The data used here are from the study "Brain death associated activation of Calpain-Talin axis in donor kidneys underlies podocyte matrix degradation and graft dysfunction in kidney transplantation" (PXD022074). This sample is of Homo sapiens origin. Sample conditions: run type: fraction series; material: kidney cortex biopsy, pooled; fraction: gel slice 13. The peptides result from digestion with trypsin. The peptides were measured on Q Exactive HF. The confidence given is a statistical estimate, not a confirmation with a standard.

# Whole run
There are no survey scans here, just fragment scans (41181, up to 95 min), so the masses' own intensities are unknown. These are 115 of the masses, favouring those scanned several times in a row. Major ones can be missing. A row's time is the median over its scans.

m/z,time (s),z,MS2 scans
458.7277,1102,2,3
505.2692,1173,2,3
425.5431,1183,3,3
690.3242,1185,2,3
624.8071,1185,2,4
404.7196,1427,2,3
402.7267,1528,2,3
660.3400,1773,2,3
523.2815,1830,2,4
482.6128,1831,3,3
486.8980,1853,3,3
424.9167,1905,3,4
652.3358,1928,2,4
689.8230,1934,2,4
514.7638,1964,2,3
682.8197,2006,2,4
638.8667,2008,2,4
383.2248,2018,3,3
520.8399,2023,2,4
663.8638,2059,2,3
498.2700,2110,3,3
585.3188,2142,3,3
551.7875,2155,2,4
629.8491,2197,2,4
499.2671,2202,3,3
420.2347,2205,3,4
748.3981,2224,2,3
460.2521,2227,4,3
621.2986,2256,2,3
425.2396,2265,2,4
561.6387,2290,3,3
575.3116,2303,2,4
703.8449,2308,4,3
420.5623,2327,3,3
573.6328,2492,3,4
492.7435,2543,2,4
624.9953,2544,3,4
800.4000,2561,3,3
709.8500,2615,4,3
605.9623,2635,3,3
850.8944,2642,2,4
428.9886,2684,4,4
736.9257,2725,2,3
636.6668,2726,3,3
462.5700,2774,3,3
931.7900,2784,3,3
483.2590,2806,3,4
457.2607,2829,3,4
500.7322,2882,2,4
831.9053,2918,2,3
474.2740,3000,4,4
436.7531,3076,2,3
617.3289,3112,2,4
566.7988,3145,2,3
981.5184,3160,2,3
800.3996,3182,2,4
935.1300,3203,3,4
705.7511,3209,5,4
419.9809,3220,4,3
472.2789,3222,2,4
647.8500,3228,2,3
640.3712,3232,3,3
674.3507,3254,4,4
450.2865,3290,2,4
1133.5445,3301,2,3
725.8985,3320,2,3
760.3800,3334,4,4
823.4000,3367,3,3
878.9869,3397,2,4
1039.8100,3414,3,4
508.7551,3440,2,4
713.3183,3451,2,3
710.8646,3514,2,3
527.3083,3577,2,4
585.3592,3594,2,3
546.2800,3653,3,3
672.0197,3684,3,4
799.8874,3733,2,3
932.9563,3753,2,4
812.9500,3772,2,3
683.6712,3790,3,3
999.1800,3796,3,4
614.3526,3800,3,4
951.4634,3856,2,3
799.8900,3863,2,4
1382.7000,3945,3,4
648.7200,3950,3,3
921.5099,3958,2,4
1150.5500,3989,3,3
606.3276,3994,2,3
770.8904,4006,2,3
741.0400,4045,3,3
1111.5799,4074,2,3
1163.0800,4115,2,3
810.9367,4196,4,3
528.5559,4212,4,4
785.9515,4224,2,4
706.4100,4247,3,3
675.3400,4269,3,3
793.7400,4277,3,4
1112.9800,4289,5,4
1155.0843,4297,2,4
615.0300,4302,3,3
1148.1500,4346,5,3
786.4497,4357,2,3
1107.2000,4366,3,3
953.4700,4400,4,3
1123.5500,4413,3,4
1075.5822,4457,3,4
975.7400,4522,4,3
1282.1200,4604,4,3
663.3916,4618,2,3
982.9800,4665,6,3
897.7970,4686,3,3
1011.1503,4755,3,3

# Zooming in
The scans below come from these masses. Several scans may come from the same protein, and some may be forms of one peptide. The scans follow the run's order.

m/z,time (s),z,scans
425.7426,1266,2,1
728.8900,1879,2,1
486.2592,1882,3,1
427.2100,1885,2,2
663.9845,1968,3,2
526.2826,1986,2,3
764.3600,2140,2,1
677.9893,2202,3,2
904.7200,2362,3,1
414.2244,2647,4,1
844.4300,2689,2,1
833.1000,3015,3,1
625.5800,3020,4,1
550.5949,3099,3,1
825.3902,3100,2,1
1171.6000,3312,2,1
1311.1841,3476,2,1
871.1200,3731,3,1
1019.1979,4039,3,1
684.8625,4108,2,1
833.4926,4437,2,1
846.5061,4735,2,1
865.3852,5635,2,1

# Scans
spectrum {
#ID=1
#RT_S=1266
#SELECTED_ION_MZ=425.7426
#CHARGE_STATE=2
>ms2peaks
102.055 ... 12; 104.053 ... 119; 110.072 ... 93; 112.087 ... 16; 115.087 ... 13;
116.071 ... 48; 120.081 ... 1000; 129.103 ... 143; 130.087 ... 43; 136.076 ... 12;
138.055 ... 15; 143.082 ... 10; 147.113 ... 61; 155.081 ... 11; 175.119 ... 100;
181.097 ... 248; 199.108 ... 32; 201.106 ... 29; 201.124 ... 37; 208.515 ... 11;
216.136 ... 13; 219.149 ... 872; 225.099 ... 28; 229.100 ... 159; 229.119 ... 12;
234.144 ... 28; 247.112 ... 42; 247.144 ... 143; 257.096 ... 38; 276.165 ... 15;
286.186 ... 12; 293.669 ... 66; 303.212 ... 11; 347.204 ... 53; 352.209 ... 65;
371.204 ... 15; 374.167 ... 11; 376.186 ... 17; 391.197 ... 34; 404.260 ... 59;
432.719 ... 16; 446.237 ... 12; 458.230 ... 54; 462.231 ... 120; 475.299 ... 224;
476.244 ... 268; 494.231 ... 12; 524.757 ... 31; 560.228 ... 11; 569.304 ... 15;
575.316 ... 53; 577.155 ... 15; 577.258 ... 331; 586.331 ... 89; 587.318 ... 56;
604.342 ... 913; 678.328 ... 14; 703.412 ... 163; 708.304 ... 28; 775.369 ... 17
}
Ions assigned: 102.055: E immonium | 112.087: R-NH3 immonium | 120.081: F immonium | 129.103: y1-H2O | 130.087: y1-NH3 | 147.113: y1 | 201.124: internal VE-CO | 219.149: a2 | 229.119: internal VE | 247.144: b2 | 286.186: y2-NH3 | 293.669: y5-H2O²⁺ | 303.212: y2 | 352.209: y6²⁺ | 376.186: b3 | 404.260: y3 | 475.299: y4 | 586.331: y5-H2O | 587.318: y5-NH3 | 604.342: y5 | 703.412: y6
Call: FVEATRK
Confidence: 0.99

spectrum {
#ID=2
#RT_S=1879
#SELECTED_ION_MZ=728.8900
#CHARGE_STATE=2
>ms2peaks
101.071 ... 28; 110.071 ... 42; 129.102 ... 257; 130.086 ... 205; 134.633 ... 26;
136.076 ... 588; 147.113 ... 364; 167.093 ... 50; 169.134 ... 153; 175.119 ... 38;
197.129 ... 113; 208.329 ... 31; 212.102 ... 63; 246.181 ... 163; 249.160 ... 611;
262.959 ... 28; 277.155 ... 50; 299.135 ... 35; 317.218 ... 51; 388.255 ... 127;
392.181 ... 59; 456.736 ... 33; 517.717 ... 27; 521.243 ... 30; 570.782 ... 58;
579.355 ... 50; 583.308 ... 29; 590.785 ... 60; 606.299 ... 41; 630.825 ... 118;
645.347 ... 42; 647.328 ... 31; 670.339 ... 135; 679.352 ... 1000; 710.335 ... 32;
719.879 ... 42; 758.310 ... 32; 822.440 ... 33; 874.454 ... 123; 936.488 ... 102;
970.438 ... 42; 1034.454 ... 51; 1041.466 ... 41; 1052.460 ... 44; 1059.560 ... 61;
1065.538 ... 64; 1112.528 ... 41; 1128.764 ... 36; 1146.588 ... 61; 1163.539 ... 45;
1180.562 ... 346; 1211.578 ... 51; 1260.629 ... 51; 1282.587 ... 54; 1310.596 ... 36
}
Ions assigned: 129.102: y1-H2O | 130.086: y1-NH3 | 147.113: y1 | 169.134: a2 | 197.129: b2 | 212.102: internal PN | 246.181: y2 | 299.135: internal PNS | 317.218: y3 | 388.255: y4 | 570.782: b11²⁺ | 606.299: b12²⁺ | 630.825: y12²⁺ | 670.339: y13-H2O²⁺ | 679.352: y13²⁺ | 719.879: precursor-H2O²⁺ | 874.454: y8 | 1059.560: y10 | 1146.588: y11 | 1211.578: b12 | 1260.629: y12
Call: VPNSGKDEIEAAVK
Confidence: 0.90
Probably mixed in: YIDENQDRYIK/2 at m/z 728.86, with 277.155: b2 | 392.181: b3 | 936.488: y7 | 1034.454: b8 | 1065.538: y8 | 1180.562: y9 | 1310.596: b10

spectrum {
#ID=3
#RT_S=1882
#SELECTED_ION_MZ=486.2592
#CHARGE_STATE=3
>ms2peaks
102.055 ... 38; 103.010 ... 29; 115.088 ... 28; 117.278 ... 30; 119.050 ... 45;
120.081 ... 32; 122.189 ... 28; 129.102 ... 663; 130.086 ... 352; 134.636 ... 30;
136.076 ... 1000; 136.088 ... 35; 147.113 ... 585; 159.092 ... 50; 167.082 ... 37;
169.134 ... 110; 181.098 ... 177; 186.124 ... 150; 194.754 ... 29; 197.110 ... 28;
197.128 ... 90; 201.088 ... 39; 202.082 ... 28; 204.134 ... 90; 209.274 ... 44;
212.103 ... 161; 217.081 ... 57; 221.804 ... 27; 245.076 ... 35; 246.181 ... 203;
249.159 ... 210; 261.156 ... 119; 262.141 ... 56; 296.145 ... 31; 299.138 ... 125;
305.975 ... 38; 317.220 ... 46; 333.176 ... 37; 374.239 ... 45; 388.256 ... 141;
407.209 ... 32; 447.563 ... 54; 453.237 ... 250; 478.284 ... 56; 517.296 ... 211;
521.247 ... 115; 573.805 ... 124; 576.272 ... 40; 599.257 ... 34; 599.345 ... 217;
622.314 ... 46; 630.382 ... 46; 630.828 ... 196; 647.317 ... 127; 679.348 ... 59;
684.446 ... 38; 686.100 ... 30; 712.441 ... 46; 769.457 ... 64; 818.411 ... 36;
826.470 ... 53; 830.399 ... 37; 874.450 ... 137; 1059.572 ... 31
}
The same neutral mass as scan 2, in a different charge state and at about the same time. The peaks in common include that scan's y1, y2, y3, y4, y8, y10, y12²⁺ and y13²⁺.
Ions assigned: 102.055: E immonium | 129.102: y1-H2O | 130.086: y1-NH3 | 147.113: y1 | 169.134: a2 | 197.128: b2 | 246.181: y2 | 317.220: y3 | 388.256: y4 | 453.237: y13³⁺ | 517.296: y5 | 573.805: y11²⁺ | 622.314: y12-NH3²⁺ | 630.382: y6 | 630.828: y12²⁺ | 647.317: b13-NH3²⁺ | 679.348: y13²⁺ | 874.450: y8 | 1059.572: y10
Call: VPNSGKDEIEAAVK
Confidence: 0.99

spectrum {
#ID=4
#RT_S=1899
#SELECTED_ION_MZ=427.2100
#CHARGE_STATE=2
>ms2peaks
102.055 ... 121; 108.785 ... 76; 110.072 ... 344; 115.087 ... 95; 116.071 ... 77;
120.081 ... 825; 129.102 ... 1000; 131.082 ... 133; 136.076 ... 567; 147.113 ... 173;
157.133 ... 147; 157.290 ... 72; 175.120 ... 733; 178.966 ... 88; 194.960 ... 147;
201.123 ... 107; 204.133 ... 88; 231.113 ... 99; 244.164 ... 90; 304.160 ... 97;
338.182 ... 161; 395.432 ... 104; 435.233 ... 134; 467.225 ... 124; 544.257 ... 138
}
Ions assigned: none
Call: none found

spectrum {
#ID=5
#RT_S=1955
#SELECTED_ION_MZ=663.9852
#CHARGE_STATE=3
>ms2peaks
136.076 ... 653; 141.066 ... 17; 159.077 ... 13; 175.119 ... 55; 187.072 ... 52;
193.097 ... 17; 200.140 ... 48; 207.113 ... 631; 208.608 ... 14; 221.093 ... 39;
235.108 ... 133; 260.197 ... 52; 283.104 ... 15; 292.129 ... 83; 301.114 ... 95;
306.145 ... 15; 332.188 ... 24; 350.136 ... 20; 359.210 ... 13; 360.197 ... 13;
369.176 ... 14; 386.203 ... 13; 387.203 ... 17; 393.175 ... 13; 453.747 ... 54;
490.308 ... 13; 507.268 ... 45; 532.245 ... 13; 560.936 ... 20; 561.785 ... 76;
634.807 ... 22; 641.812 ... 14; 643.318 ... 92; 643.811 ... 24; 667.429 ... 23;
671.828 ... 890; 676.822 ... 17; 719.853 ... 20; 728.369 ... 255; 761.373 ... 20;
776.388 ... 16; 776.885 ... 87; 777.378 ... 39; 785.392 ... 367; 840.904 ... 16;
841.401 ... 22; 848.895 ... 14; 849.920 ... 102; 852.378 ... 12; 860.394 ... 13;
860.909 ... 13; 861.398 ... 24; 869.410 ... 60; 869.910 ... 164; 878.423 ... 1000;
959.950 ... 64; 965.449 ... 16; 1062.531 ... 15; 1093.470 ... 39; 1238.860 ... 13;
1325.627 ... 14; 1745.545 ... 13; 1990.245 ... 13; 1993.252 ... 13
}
Ions assigned: 136.076: Y immonium | 159.077: internal GE-CO | 175.119: y1 | 187.072: internal GE | 193.097: internal YG-CO | 207.113: a2 | 221.093: internal YG | 235.108: b2 | 283.104: internal GEN-H2O | 292.129: b3 | 301.114: internal GEN | 332.188: y5²⁺ | 350.136: internal YGE | 360.197: y3 | 453.747: y7²⁺ | 507.268: y4 | 561.785: y9²⁺ | 634.807: y10-NH3²⁺ | 643.318: y10²⁺ | 671.828: y11²⁺ | 719.853: y12-NH3²⁺ | 728.369: y12²⁺ | 761.373: y6-NH3 | 776.388: y13-H2O²⁺ | 776.885: y13-NH3²⁺ | 785.392: y13²⁺ | 840.904: y14-H2O²⁺ | 841.401: y14-NH3²⁺ | 849.920: y14²⁺ | 869.410: y15-H2O²⁺ | 869.910: y15-NH3²⁺ | 878.423: y15²⁺ | 959.950: y16²⁺ | 1325.627: y11-NH3
Call: AYGENIGYSEKDRFQGR
Confidence: 0.99

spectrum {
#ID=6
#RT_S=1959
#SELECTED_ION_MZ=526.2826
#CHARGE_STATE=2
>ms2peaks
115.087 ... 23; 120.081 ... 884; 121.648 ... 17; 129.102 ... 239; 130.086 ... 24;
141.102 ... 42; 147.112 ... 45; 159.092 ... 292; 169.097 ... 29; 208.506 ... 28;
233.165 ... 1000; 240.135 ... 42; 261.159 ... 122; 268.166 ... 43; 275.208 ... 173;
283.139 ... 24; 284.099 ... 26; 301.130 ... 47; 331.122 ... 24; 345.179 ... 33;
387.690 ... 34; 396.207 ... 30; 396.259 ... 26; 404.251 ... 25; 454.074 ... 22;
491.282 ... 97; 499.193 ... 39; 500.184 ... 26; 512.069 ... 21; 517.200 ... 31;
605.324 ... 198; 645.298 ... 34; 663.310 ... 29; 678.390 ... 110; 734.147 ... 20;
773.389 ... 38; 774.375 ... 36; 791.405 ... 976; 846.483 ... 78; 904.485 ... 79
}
Ions assigned: 120.081: F immonium | 129.102: y1-H2O | 130.086: y1-NH3 | 147.112: y1 | 159.092: W immonium | 233.165: a2 | 261.159: b2 | 275.208: y2 | 301.130: internal WN | 331.122: internal NSE | 345.179: internal SEK | 387.690: y6-NH3²⁺ | 396.207: y6²⁺ | 404.251: y3 | 491.282: y4 | 605.324: y5 | 773.389: y6-H2O | 774.375: y6-NH3 | 791.405: y6 | 904.485: y7
Call: FIWNSEKK
Confidence: 0.99

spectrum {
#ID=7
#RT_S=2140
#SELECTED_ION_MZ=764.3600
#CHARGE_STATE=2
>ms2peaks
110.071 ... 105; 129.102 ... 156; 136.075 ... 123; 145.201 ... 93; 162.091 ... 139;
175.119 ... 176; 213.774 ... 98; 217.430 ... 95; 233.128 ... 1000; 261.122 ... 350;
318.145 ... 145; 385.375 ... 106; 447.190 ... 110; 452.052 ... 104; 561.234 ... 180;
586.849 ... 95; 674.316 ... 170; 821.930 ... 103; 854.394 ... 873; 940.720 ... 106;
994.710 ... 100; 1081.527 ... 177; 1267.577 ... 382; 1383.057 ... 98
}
Ions assigned: 136.075: Y immonium | 175.119: y1 | 233.128: a2 | 261.122: b2 | 318.145: b3 | 447.190: b4 | 561.234: b5 | 674.316: b6 | 854.394: y7 | 1081.527: y9 | 1267.577: y11
Call: (+26.02)-AYGENIGYSEKDR
Confidence: 0.80
Could also be: other - 0.20

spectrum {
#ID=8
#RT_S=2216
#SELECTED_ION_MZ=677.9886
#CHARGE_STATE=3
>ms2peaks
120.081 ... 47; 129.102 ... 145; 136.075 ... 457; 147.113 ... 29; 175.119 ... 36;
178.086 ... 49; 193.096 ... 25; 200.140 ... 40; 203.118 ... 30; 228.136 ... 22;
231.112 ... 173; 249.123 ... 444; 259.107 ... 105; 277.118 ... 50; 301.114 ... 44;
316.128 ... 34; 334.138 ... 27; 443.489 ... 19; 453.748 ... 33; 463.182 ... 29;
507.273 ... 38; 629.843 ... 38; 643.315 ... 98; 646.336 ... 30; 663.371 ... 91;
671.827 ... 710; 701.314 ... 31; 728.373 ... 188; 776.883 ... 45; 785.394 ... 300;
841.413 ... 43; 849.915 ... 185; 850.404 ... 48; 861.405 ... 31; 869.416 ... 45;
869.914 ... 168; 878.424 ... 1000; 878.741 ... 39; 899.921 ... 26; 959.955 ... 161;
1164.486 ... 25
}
Relative to scan 5, this peptide measures about 42.01 Da heavier. The peaks in common include scan 5's y7²⁺, y10²⁺, y11²⁺, y12²⁺, y13²⁺, y14²⁺, y15²⁺ and y16²⁺. Moved by the same mass: scan 5's b2 to 277.118, b3 to 334.138.
Ions assigned: 120.081: F immonium | 136.075: Y immonium | 175.119: y1 | 200.140: internal NI-CO | 228.136: internal NI | 249.123: a2 | 259.107: b2-H2O | 277.118: b2 | 301.114: internal GEN | 316.128: b3-H2O | 334.138: b3 | 453.748: y7²⁺ | 463.182: b4 | 507.273: y4 | 643.315: y10²⁺ | 646.336: y5-NH3 | 663.371: y5 | 671.827: y11²⁺ | 728.373: y12²⁺ | 776.883: y13-NH3²⁺ | 785.394: y13²⁺ | 849.915: y14²⁺ | 869.416: y15-H2O²⁺ | 869.914: y15-NH3²⁺ | 878.424: y15²⁺ | 959.955: y16²⁺
Call: (+42.01)-AYGENIGYSEKDRFQGR
Confidence: 0.85
Could also be: other - 0.15

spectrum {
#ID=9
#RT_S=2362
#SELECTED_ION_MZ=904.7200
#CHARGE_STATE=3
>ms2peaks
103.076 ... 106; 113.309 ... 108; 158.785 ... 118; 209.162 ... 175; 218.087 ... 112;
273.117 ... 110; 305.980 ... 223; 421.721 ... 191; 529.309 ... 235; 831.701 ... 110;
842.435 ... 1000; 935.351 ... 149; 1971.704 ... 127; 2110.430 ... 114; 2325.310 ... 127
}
Ions assigned: 421.721: y7²⁺ | 529.309: y4 | 842.435: y7 | 935.351: b8
Call: DSAQRDDM(+15.99)IFEDC(+57.02)GDVPSEPKER
Confidence: 0.60
Could also be: other - 0.40

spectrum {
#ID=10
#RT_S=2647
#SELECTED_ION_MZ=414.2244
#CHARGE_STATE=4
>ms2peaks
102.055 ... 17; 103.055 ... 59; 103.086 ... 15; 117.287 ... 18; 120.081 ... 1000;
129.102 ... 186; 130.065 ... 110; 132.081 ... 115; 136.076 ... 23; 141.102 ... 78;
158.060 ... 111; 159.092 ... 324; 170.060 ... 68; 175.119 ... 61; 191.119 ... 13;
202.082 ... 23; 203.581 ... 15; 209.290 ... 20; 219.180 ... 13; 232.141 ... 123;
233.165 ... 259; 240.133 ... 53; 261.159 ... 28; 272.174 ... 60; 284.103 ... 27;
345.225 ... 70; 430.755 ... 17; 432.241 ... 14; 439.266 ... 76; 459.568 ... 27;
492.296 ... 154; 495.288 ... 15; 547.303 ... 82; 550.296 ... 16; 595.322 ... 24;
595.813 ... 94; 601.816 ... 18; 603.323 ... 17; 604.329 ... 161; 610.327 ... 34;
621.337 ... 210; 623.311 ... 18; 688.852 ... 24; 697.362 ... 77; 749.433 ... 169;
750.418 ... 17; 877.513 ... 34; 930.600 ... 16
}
Relative to scan 6, the neutral mass is about 602.32 Da heavier. Shared peaks include that scan's b2. Moved by the same mass, divided by the ion's charge: scan 6's y1 to 749.433 (y6 here), y2 to 877.513 (y7 here), y6²⁺ to 697.362 (y11²⁺ here).
Ions assigned: 102.055: E immonium | 120.081: F immonium | 159.092: W immonium | 175.119: y1 | 202.082: internal NS | 232.141: y2 | 233.165: a2 | 261.159: b2 | 345.225: y3 | 430.755: y7-NH3²⁺ | 439.266: y7²⁺ | 492.296: y4 | 547.303: y9²⁺ | 595.322: y10-H2O²⁺ | 595.813: y10-NH3²⁺ | 603.323: y5-H2O | 604.329: y10²⁺ | 621.337: y5 | 688.852: y11-NH3²⁺ | 697.362: y11²⁺ | 749.433: y6 | 877.513: y7
Call: FIWNSEKKEFLGR
Confidence: 0.99

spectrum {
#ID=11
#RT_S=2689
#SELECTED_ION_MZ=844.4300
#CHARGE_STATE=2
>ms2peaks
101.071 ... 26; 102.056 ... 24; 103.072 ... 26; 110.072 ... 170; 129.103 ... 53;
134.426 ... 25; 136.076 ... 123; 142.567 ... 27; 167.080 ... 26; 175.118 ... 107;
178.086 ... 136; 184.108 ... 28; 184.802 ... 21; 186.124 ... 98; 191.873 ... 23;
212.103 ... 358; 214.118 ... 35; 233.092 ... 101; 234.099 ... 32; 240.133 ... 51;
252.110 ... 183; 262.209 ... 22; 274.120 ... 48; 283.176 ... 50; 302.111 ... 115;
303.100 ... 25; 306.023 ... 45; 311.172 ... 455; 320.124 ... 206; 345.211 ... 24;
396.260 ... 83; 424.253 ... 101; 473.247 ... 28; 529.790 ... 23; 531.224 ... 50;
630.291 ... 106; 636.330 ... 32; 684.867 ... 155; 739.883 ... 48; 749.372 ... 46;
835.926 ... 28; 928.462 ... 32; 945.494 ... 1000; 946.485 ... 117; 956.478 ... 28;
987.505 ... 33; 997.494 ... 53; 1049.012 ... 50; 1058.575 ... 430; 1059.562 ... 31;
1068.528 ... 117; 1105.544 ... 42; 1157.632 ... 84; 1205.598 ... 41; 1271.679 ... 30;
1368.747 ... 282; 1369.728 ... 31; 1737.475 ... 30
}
Ions assigned: 101.071: Q immonium | 136.076: Y immonium | 175.118: y1 | 178.086: a1 | 184.108: internal NP-CO | 186.124: internal GK | 212.103: internal NP | 214.118: internal NV | 302.111: b2-H2O | 303.100: b2-NH3 | 311.172: internal PNV | 320.124: b2 | 424.253: internal PNVL | 473.247: y8²⁺ | 529.790: y9²⁺ | 531.224: b4 | 630.291: b5 | 684.867: y12²⁺ | 749.372: y6 | 835.926: precursor-NH3²⁺ | 928.462: y8-NH3 | 945.494: y8 | 1058.575: y9 | 1157.632: y10 | 1271.679: y11 | 1368.747: y12
Call: (+42.01)-YNPNVLPVQC(+57.02)TGKR
Confidence: 0.85
Could also be: other - 0.15

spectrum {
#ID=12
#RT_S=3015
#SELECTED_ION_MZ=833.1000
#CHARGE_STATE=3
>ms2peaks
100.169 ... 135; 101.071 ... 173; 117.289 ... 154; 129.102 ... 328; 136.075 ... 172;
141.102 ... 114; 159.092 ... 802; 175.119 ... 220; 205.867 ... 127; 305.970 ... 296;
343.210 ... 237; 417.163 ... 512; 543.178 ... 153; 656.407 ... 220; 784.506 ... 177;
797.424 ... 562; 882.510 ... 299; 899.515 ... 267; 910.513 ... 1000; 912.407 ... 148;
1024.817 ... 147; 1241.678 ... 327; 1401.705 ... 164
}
Ions assigned: 101.071: Q immonium | 159.092: W immonium | 175.119: y1 | 343.210: y3 | 656.407: y6 | 784.506: y7 | 797.424: b8 | 882.510: y8-NH3 | 899.515: y8 | 910.513: b9 | 1241.678: y12 | 1401.705: y13
Call: RALAEGAQIWC(+57.02)GEGVDKLSLPAR
Confidence: 0.90

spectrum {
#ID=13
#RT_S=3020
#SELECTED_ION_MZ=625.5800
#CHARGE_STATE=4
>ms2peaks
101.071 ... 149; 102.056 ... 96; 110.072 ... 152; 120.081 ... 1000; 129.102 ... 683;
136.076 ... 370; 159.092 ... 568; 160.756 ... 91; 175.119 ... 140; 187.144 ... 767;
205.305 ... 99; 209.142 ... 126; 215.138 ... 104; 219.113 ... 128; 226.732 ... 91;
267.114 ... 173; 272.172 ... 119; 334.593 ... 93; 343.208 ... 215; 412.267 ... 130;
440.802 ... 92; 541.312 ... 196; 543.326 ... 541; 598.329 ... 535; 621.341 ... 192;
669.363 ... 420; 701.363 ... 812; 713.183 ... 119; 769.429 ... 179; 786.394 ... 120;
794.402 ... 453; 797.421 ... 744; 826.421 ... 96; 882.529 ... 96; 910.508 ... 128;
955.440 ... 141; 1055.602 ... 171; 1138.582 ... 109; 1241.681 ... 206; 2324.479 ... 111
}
Ions assigned: 101.071: Q immonium | 102.056: E immonium | 159.092: W immonium | 175.119: y1 | 272.172: y5²⁺ | 343.208: y3 | 412.267: b4 | 541.312: b5 | 543.326: y5 | 598.329: b6 | 621.341: y12²⁺ | 669.363: b7 | 701.363: y13²⁺ | 769.429: a8 | 794.402: y14²⁺ | 797.421: b8 | 910.508: b9 | 1055.602: y10 | 1241.681: y12
Call: RALAEGAQIWC(+57.02)GEGVDKLSLPAR picked at isotope +2
Confidence: 0.99

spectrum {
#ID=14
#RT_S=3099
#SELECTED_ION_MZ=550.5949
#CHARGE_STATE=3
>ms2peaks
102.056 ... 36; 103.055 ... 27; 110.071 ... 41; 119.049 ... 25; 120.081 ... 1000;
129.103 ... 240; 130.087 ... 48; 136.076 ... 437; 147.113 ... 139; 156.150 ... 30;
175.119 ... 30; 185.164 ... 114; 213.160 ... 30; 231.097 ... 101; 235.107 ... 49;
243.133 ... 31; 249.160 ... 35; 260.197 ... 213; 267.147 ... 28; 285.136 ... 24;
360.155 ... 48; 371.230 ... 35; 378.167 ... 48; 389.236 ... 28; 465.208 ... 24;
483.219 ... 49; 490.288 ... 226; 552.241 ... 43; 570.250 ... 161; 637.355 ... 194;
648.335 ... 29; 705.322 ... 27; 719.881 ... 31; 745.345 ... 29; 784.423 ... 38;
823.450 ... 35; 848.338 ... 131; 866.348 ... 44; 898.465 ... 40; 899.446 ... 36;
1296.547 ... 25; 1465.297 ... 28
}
Ions assigned: 102.056: a1 | 120.081: F immonium | 129.103: y1-H2O | 130.087: y1-NH3 | 136.076: Y immonium | 147.113: y1 | 231.097: internal TE | 243.133: internal EI | 260.197: y2 | 360.155: internal FTE-H2O | 371.230: y3-H2O | 378.167: internal FTE | 389.236: y3 | 483.219: b5-H2O | 490.288: y4 | 570.250: b6-H2O | 637.355: y5 | 784.423: y6 | 848.338: b8-H2O | 866.348: b8 | 899.446: y7
Call: EGAKDSYDFFTEIK
Confidence: 0.99

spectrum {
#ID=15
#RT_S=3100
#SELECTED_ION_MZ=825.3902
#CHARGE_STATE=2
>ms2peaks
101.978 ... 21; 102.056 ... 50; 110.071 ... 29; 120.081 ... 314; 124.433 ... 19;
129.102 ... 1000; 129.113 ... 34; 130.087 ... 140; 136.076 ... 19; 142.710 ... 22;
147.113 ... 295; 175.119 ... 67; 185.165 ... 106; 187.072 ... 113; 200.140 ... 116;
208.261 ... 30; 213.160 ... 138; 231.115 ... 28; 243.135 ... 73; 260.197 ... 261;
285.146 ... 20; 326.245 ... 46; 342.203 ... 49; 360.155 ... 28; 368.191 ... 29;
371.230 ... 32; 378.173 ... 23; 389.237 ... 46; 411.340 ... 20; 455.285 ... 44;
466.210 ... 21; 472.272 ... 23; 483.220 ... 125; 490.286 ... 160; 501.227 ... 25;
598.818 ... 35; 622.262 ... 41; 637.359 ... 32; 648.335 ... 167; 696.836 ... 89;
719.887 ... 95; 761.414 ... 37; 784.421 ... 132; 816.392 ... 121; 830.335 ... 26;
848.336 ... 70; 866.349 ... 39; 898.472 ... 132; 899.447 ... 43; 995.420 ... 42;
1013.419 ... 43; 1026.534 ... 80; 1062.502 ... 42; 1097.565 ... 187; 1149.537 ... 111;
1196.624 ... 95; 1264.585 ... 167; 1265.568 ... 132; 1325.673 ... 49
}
Same neutral mass as scan 14, in a different charge state and at about the same time. Shared peaks include scan 14's b8, y1, y2, y3, y4, y5, y6 and y7.
Ions assigned: 102.056: a1 | 120.081: F immonium | 129.102: y1-H2O | 130.087: y1-NH3 | 136.076: Y immonium | 147.113: y1 | 187.072: b2 | 200.140: internal AK | 243.135: internal EI | 260.197: y2 | 368.191: b4-H2O | 371.230: y3-H2O | 389.237: y3 | 472.272: y4-H2O | 483.220: b5-H2O | 490.286: y4 | 501.227: b5 | 622.262: b11-H2O²⁺ | 637.359: y5 | 696.836: y11²⁺ | 784.421: y6 | 816.392: precursor-H2O²⁺ | 848.336: b8-H2O | 866.349: b8 | 899.447: y7 | 995.420: b9-H2O | 1013.419: b9 | 1062.502: y8 | 1149.537: y9 | 1264.585: y10
Call: EGAKDSYDFFTEIK
Confidence: 0.99
Probably mixed in: LVLEVAQHLGESTVR/2 at m/z 825.96, with 175.119: y1 | 213.160: b2 | 326.245: b3 | 455.285: b4 | 761.414: y7 | 898.472: y8 | 1026.534: y9 | 1097.565: y10 | 1325.673: y12

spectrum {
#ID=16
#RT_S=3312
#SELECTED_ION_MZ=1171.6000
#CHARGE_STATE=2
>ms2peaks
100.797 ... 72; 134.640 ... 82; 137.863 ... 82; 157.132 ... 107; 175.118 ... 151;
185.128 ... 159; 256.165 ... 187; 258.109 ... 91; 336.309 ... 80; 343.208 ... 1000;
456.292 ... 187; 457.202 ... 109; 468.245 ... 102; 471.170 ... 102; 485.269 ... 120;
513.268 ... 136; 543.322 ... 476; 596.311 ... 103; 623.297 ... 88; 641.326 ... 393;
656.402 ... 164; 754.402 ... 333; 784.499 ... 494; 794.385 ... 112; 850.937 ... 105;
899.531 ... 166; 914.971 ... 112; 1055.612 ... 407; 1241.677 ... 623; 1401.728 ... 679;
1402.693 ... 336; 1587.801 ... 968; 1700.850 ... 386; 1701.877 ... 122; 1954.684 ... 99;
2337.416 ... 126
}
Ions assigned: 157.132: a2 | 175.118: y1 | 185.128: b2 | 256.165: b3 | 258.109: internal AEG | 343.208: y3 | 456.292: y4 | 485.269: a6 | 513.268: b6 | 543.322: y5 | 641.326: b7 | 656.402: y6 | 754.402: b8 | 784.499: y7 | 850.937: y15²⁺ | 899.531: y8 | 914.971: y16²⁺ | 1055.612: y10 | 1241.677: y12 | 1401.728: y13 | 1587.801: y14 | 1700.850: y15
Call: ALAEGAQIWC(+57.02)GEGVDKLSLPAR picked at isotope +1
Confidence: 0.99

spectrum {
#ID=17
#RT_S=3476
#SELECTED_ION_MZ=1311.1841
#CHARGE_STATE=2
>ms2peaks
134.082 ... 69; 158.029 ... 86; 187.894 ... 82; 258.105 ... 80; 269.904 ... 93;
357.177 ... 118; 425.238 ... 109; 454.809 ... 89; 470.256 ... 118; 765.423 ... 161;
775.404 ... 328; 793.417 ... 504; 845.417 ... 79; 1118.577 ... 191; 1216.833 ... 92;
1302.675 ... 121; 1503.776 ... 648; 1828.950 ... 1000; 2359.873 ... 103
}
Ions assigned: 258.105: internal GEA | 357.177: b4 | 470.256: b5 | 765.423: a8 | 775.404: b8-H2O | 793.417: b8 | 845.417: y8 | 1118.577: b11 | 1302.675: precursor-NH3²⁺ | 1503.776: y14 | 1828.950: y17
Call: VGEALVSHPEVPLISFTGSQPTAER
Confidence: 0.60
Could also be: other - 0.40

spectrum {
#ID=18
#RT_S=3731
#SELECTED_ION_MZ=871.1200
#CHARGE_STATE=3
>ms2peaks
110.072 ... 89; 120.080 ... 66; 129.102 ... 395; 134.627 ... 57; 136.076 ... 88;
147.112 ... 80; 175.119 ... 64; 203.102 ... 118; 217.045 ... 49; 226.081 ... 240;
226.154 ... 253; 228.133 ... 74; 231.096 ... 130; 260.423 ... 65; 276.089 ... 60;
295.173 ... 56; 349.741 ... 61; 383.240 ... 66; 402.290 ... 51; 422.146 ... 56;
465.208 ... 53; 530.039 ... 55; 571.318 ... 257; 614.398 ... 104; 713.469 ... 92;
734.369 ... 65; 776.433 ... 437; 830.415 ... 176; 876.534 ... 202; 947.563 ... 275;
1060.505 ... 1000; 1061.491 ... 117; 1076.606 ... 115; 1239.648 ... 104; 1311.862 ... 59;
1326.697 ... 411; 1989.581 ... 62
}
Ions assigned: 120.080: F immonium | 136.076: Y immonium | 175.119: y1 | 203.102: a2 | 226.154: internal PK | 228.133: internal LN | 231.096: b2 | 614.398: y5 | 713.469: y6 | 734.369: b6 | 776.433: y13²⁺ | 876.534: y7 | 947.563: y8 | 1060.505: b9 | 1076.606: y9 | 1326.697: y11
Call: TEISFRPNDPKSYEAYVLNIVR
Confidence: 0.90

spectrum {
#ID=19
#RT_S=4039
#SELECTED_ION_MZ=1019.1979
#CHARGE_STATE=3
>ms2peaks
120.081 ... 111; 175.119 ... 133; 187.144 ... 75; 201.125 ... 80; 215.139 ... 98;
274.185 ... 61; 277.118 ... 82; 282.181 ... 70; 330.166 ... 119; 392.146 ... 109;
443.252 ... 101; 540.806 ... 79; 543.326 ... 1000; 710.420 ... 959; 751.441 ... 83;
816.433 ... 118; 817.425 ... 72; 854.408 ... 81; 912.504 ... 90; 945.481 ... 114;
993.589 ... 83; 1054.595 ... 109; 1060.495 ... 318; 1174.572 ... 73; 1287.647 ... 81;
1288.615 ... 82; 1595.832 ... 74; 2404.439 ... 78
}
Ions assigned: 120.081: F immonium | 175.119: y1 | 201.125: b2 | 274.185: y2 | 277.118: internal FE | 282.181: internal PAI | 330.166: internal SLE | 392.146: internal FED | 443.252: b4 | 540.806: b11²⁺ | 543.326: y5 | 816.433: y7 | 912.504: b9 | 945.481: y8 | 1060.495: y9 | 1287.647: y11
Call: LSLELGGKNPAIIFEDANLDEC(+57.02)IPATVR
Confidence: 0.90

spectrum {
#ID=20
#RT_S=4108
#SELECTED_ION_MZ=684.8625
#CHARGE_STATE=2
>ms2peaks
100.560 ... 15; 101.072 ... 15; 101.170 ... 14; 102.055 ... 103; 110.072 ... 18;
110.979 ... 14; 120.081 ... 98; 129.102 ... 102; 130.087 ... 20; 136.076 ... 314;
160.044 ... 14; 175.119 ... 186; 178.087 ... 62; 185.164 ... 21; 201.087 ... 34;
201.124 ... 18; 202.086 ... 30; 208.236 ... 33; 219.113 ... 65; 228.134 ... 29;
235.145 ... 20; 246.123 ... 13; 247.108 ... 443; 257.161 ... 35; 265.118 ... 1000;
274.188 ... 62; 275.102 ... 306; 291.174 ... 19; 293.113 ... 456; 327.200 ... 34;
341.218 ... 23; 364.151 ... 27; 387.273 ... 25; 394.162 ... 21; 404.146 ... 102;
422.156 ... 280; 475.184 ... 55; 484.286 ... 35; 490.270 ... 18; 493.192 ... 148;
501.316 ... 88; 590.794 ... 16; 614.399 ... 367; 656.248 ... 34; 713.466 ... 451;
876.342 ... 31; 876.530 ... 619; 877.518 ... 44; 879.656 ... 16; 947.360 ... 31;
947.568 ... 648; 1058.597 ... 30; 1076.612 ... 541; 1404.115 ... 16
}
Relative to scan 18, this peptide measures about 1242.63 Da lighter. Shared peaks include that scan's y1, y5, y6, y7, y8 and y9.
Ions assigned: 102.055: a1 | 136.076: Y immonium | 175.119: y1 | 201.087: internal EA | 228.134: internal LN | 257.161: y2-NH3 | 265.118: a2 | 274.188: y2 | 275.102: b2-H2O | 293.113: b2 | 327.200: internal VLN | 341.218: internal LNI | 364.151: internal YEA | 387.273: y3 | 394.162: a3 | 404.146: b3-H2O | 422.156: b3 | 475.184: b4-H2O | 484.286: y4-NH3 | 490.270: internal YVLN | 493.192: b4 | 501.316: y4 | 614.399: y5 | 713.466: y6 | 876.530: y7 | 947.568: y8 | 1058.597: y9-H2O | 1076.612: y9
Call: (+42.01)-SYEAYVLNIVR
Confidence: 0.65
Could also be: other - 0.35

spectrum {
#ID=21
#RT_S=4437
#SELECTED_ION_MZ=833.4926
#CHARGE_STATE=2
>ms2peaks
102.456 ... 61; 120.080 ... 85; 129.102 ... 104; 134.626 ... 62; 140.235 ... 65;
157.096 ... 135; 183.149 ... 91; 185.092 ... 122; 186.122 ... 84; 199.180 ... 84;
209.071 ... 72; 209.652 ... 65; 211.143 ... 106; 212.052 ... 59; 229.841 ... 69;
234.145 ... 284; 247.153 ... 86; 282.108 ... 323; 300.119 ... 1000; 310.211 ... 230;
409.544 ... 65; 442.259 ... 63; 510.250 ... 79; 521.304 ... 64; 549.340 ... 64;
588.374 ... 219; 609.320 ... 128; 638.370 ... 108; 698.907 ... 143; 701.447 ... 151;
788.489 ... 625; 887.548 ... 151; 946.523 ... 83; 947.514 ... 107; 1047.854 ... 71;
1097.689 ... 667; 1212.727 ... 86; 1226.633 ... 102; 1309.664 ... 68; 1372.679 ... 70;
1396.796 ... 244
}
Ions assigned: 129.102: a2 | 157.096: b2 | 183.149: internal IP-CO | 185.092: internal PS | 211.143: internal IP | 234.145: y2 | 282.108: internal PSD-H2O | 300.119: internal PSD | 310.211: internal PLV | 549.340: y11²⁺ | 588.374: y6 | 609.320: internal PSDPLV | 698.907: y14²⁺ | 701.447: y7 | 788.489: y8 | 887.548: y9 | 947.514: b10-H2O | 1097.689: y11 | 1212.727: y12 | 1396.796: y14
Call: VGIPSDPLVSIGALISK
Confidence: 0.99

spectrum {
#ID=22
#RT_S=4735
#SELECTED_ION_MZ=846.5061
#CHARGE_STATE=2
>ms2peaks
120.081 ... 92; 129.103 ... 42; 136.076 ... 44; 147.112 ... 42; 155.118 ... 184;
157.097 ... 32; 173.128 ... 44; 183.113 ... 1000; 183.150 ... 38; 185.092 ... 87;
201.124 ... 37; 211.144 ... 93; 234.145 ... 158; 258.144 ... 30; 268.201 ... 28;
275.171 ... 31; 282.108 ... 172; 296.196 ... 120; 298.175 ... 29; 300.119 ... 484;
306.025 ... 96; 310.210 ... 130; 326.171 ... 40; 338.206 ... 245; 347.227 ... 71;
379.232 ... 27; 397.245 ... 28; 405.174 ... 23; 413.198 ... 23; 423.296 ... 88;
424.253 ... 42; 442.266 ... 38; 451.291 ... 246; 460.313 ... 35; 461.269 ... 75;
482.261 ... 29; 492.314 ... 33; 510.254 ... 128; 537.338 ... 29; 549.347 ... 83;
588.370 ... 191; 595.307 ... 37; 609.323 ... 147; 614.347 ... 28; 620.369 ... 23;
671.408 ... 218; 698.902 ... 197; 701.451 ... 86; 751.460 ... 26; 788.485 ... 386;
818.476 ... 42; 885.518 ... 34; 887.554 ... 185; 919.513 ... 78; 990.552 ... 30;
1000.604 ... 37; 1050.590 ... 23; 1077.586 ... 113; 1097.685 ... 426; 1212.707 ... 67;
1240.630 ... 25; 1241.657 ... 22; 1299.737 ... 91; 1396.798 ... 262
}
Against scan 21, the neutral mass is about 26.03 Da heavier. The peaks in common include that scan's y7, y8, y9, y11, y11²⁺, y12, y14 and y14²⁺.
Ions assigned: 129.103: y1-H2O | 147.112: y1 | 155.118: a2 | 157.097: internal PS-CO | 173.128: internal SI-CO | 183.113: b2 | 183.150: internal IP-CO | 185.092: internal PS | 201.124: internal SI | 211.144: internal IP | 234.145: y2 | 258.144: internal SIG | 268.201: a3 | 282.108: internal PSD-H2O | 296.196: b3 | 298.175: internal IPS | 300.119: internal PSD | 310.210: internal PLV | 326.171: internal DPL | 347.227: y3 | 397.245: internal PLVS | 413.198: internal IPSD | 460.313: y4 | 492.314: y10-NH3²⁺ | 510.254: internal PSDPL | 549.347: y11²⁺ | 588.370: y6 | 595.307: b6 | 609.323: internal PSDPLV | 698.902: y14²⁺ | 701.451: y7 | 788.485: y8 | 887.554: y9 | 1097.685: y11 | 1212.707: y12 | 1299.737: y13 | 1396.798: y14
Call: (+26.02)-VGIPSDPLVSIGALISK
Confidence: 0.85
Could also be: other - 0.15

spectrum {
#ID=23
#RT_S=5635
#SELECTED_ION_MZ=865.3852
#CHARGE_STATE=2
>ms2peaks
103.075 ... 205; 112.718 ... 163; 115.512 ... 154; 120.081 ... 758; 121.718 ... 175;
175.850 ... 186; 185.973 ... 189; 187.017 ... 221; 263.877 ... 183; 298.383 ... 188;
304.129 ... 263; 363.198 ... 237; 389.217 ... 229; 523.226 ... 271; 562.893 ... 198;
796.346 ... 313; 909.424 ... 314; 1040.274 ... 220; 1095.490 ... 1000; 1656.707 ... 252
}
Ions assigned: 120.081: F immonium | 304.129: b3-H2O | 363.198: y3 | 523.226: y4 | 796.346: y6 | 909.424: y7 | 1095.490: y9
Call: SSFANQGEIC(+57.02)LC(+57.02)TSR
Confidence: 0.90

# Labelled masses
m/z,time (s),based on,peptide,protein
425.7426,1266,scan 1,FVEATRK,ALDH8A1
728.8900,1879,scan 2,VPNSGKDEIEAAVK,ALDH8A1
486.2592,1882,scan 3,VPNSGKDEIEAAVK,ALDH8A1
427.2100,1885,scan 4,unlabelled,-
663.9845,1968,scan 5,AYGENIGYSEKDRFQGR,ATP1B1
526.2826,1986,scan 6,FIWNSEKK,ATP1B1
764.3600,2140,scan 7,(+26.02)-AYGENIGYSEKDR (uncertain),"ATP1B1, if the peptide is right"
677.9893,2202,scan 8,(+42.01)-AYGENIGYSEKDRFQGR,ATP1B1
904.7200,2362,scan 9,DSAQRDDM(+15.99)IFEDC(+57.02)GDVPSEPKER (uncertain),"ATP1B1, if the peptide is right"
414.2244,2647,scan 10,FIWNSEKKEFLGR,ATP1B1
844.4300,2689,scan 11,(+42.01)-YNPNVLPVQC(+57.02)TGKR,ATP1B1
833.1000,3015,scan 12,RALAEGAQIWC(+57.02)GEGVDKLSLPAR,ALDH8A1
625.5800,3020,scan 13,RALAEGAQIWC(+57.02)GEGVDKLSLPAR picked at isotope +2,ALDH8A1
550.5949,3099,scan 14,EGAKDSYDFFTEIK,ALDH8A1
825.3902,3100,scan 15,EGAKDSYDFFTEIK,ALDH8A1
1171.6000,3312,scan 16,ALAEGAQIWC(+57.02)GEGVDKLSLPAR picked at isotope +1,ALDH8A1
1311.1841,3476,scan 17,VGEALVSHPEVPLISFTGSQPTAER (uncertain),"ALDH8A1, if the peptide is right"
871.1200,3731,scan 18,TEISFRPNDPKSYEAYVLNIVR,ATP1B1
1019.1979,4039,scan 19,LSLELGGKNPAIIFEDANLDEC(+57.02)IPATVR,ALDH8A1
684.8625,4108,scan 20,(+42.01)-SYEAYVLNIVR (uncertain),"ATP1B1, if the peptide is right"
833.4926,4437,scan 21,VGIPSDPLVSIGALISK,ALDH8A1
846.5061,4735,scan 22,(+26.02)-VGIPSDPLVSIGALISK,ALDH8A1
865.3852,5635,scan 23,SSFANQGEIC(+57.02)LC(+57.02)TSR,ALDH8A1

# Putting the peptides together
- Scans 1, 2, 3, 12, 13, 14, 15, 16, 19, 21, 22 and 23: 8 peptides of 2-aminomuconic semialdehyde dehydrogenase (ALDH8A1, Q9H2A2). These scans cover residues 39-52, 250-292, 307-313, 316-332, 344-366 and 468-481 of its 487 residues. Scan 17 may belong here too.
- Scans 5, 6, 8, 10, 11 and 18: 5 peptides of Sodium/potassium-transporting ATPase subunit beta-1 (ATP1B1, P05026). These scans cover residues 15-27, 86-107, 204-217 and 278-294 of its 303 residues. Scans 7, 9 and 20 may belong here too.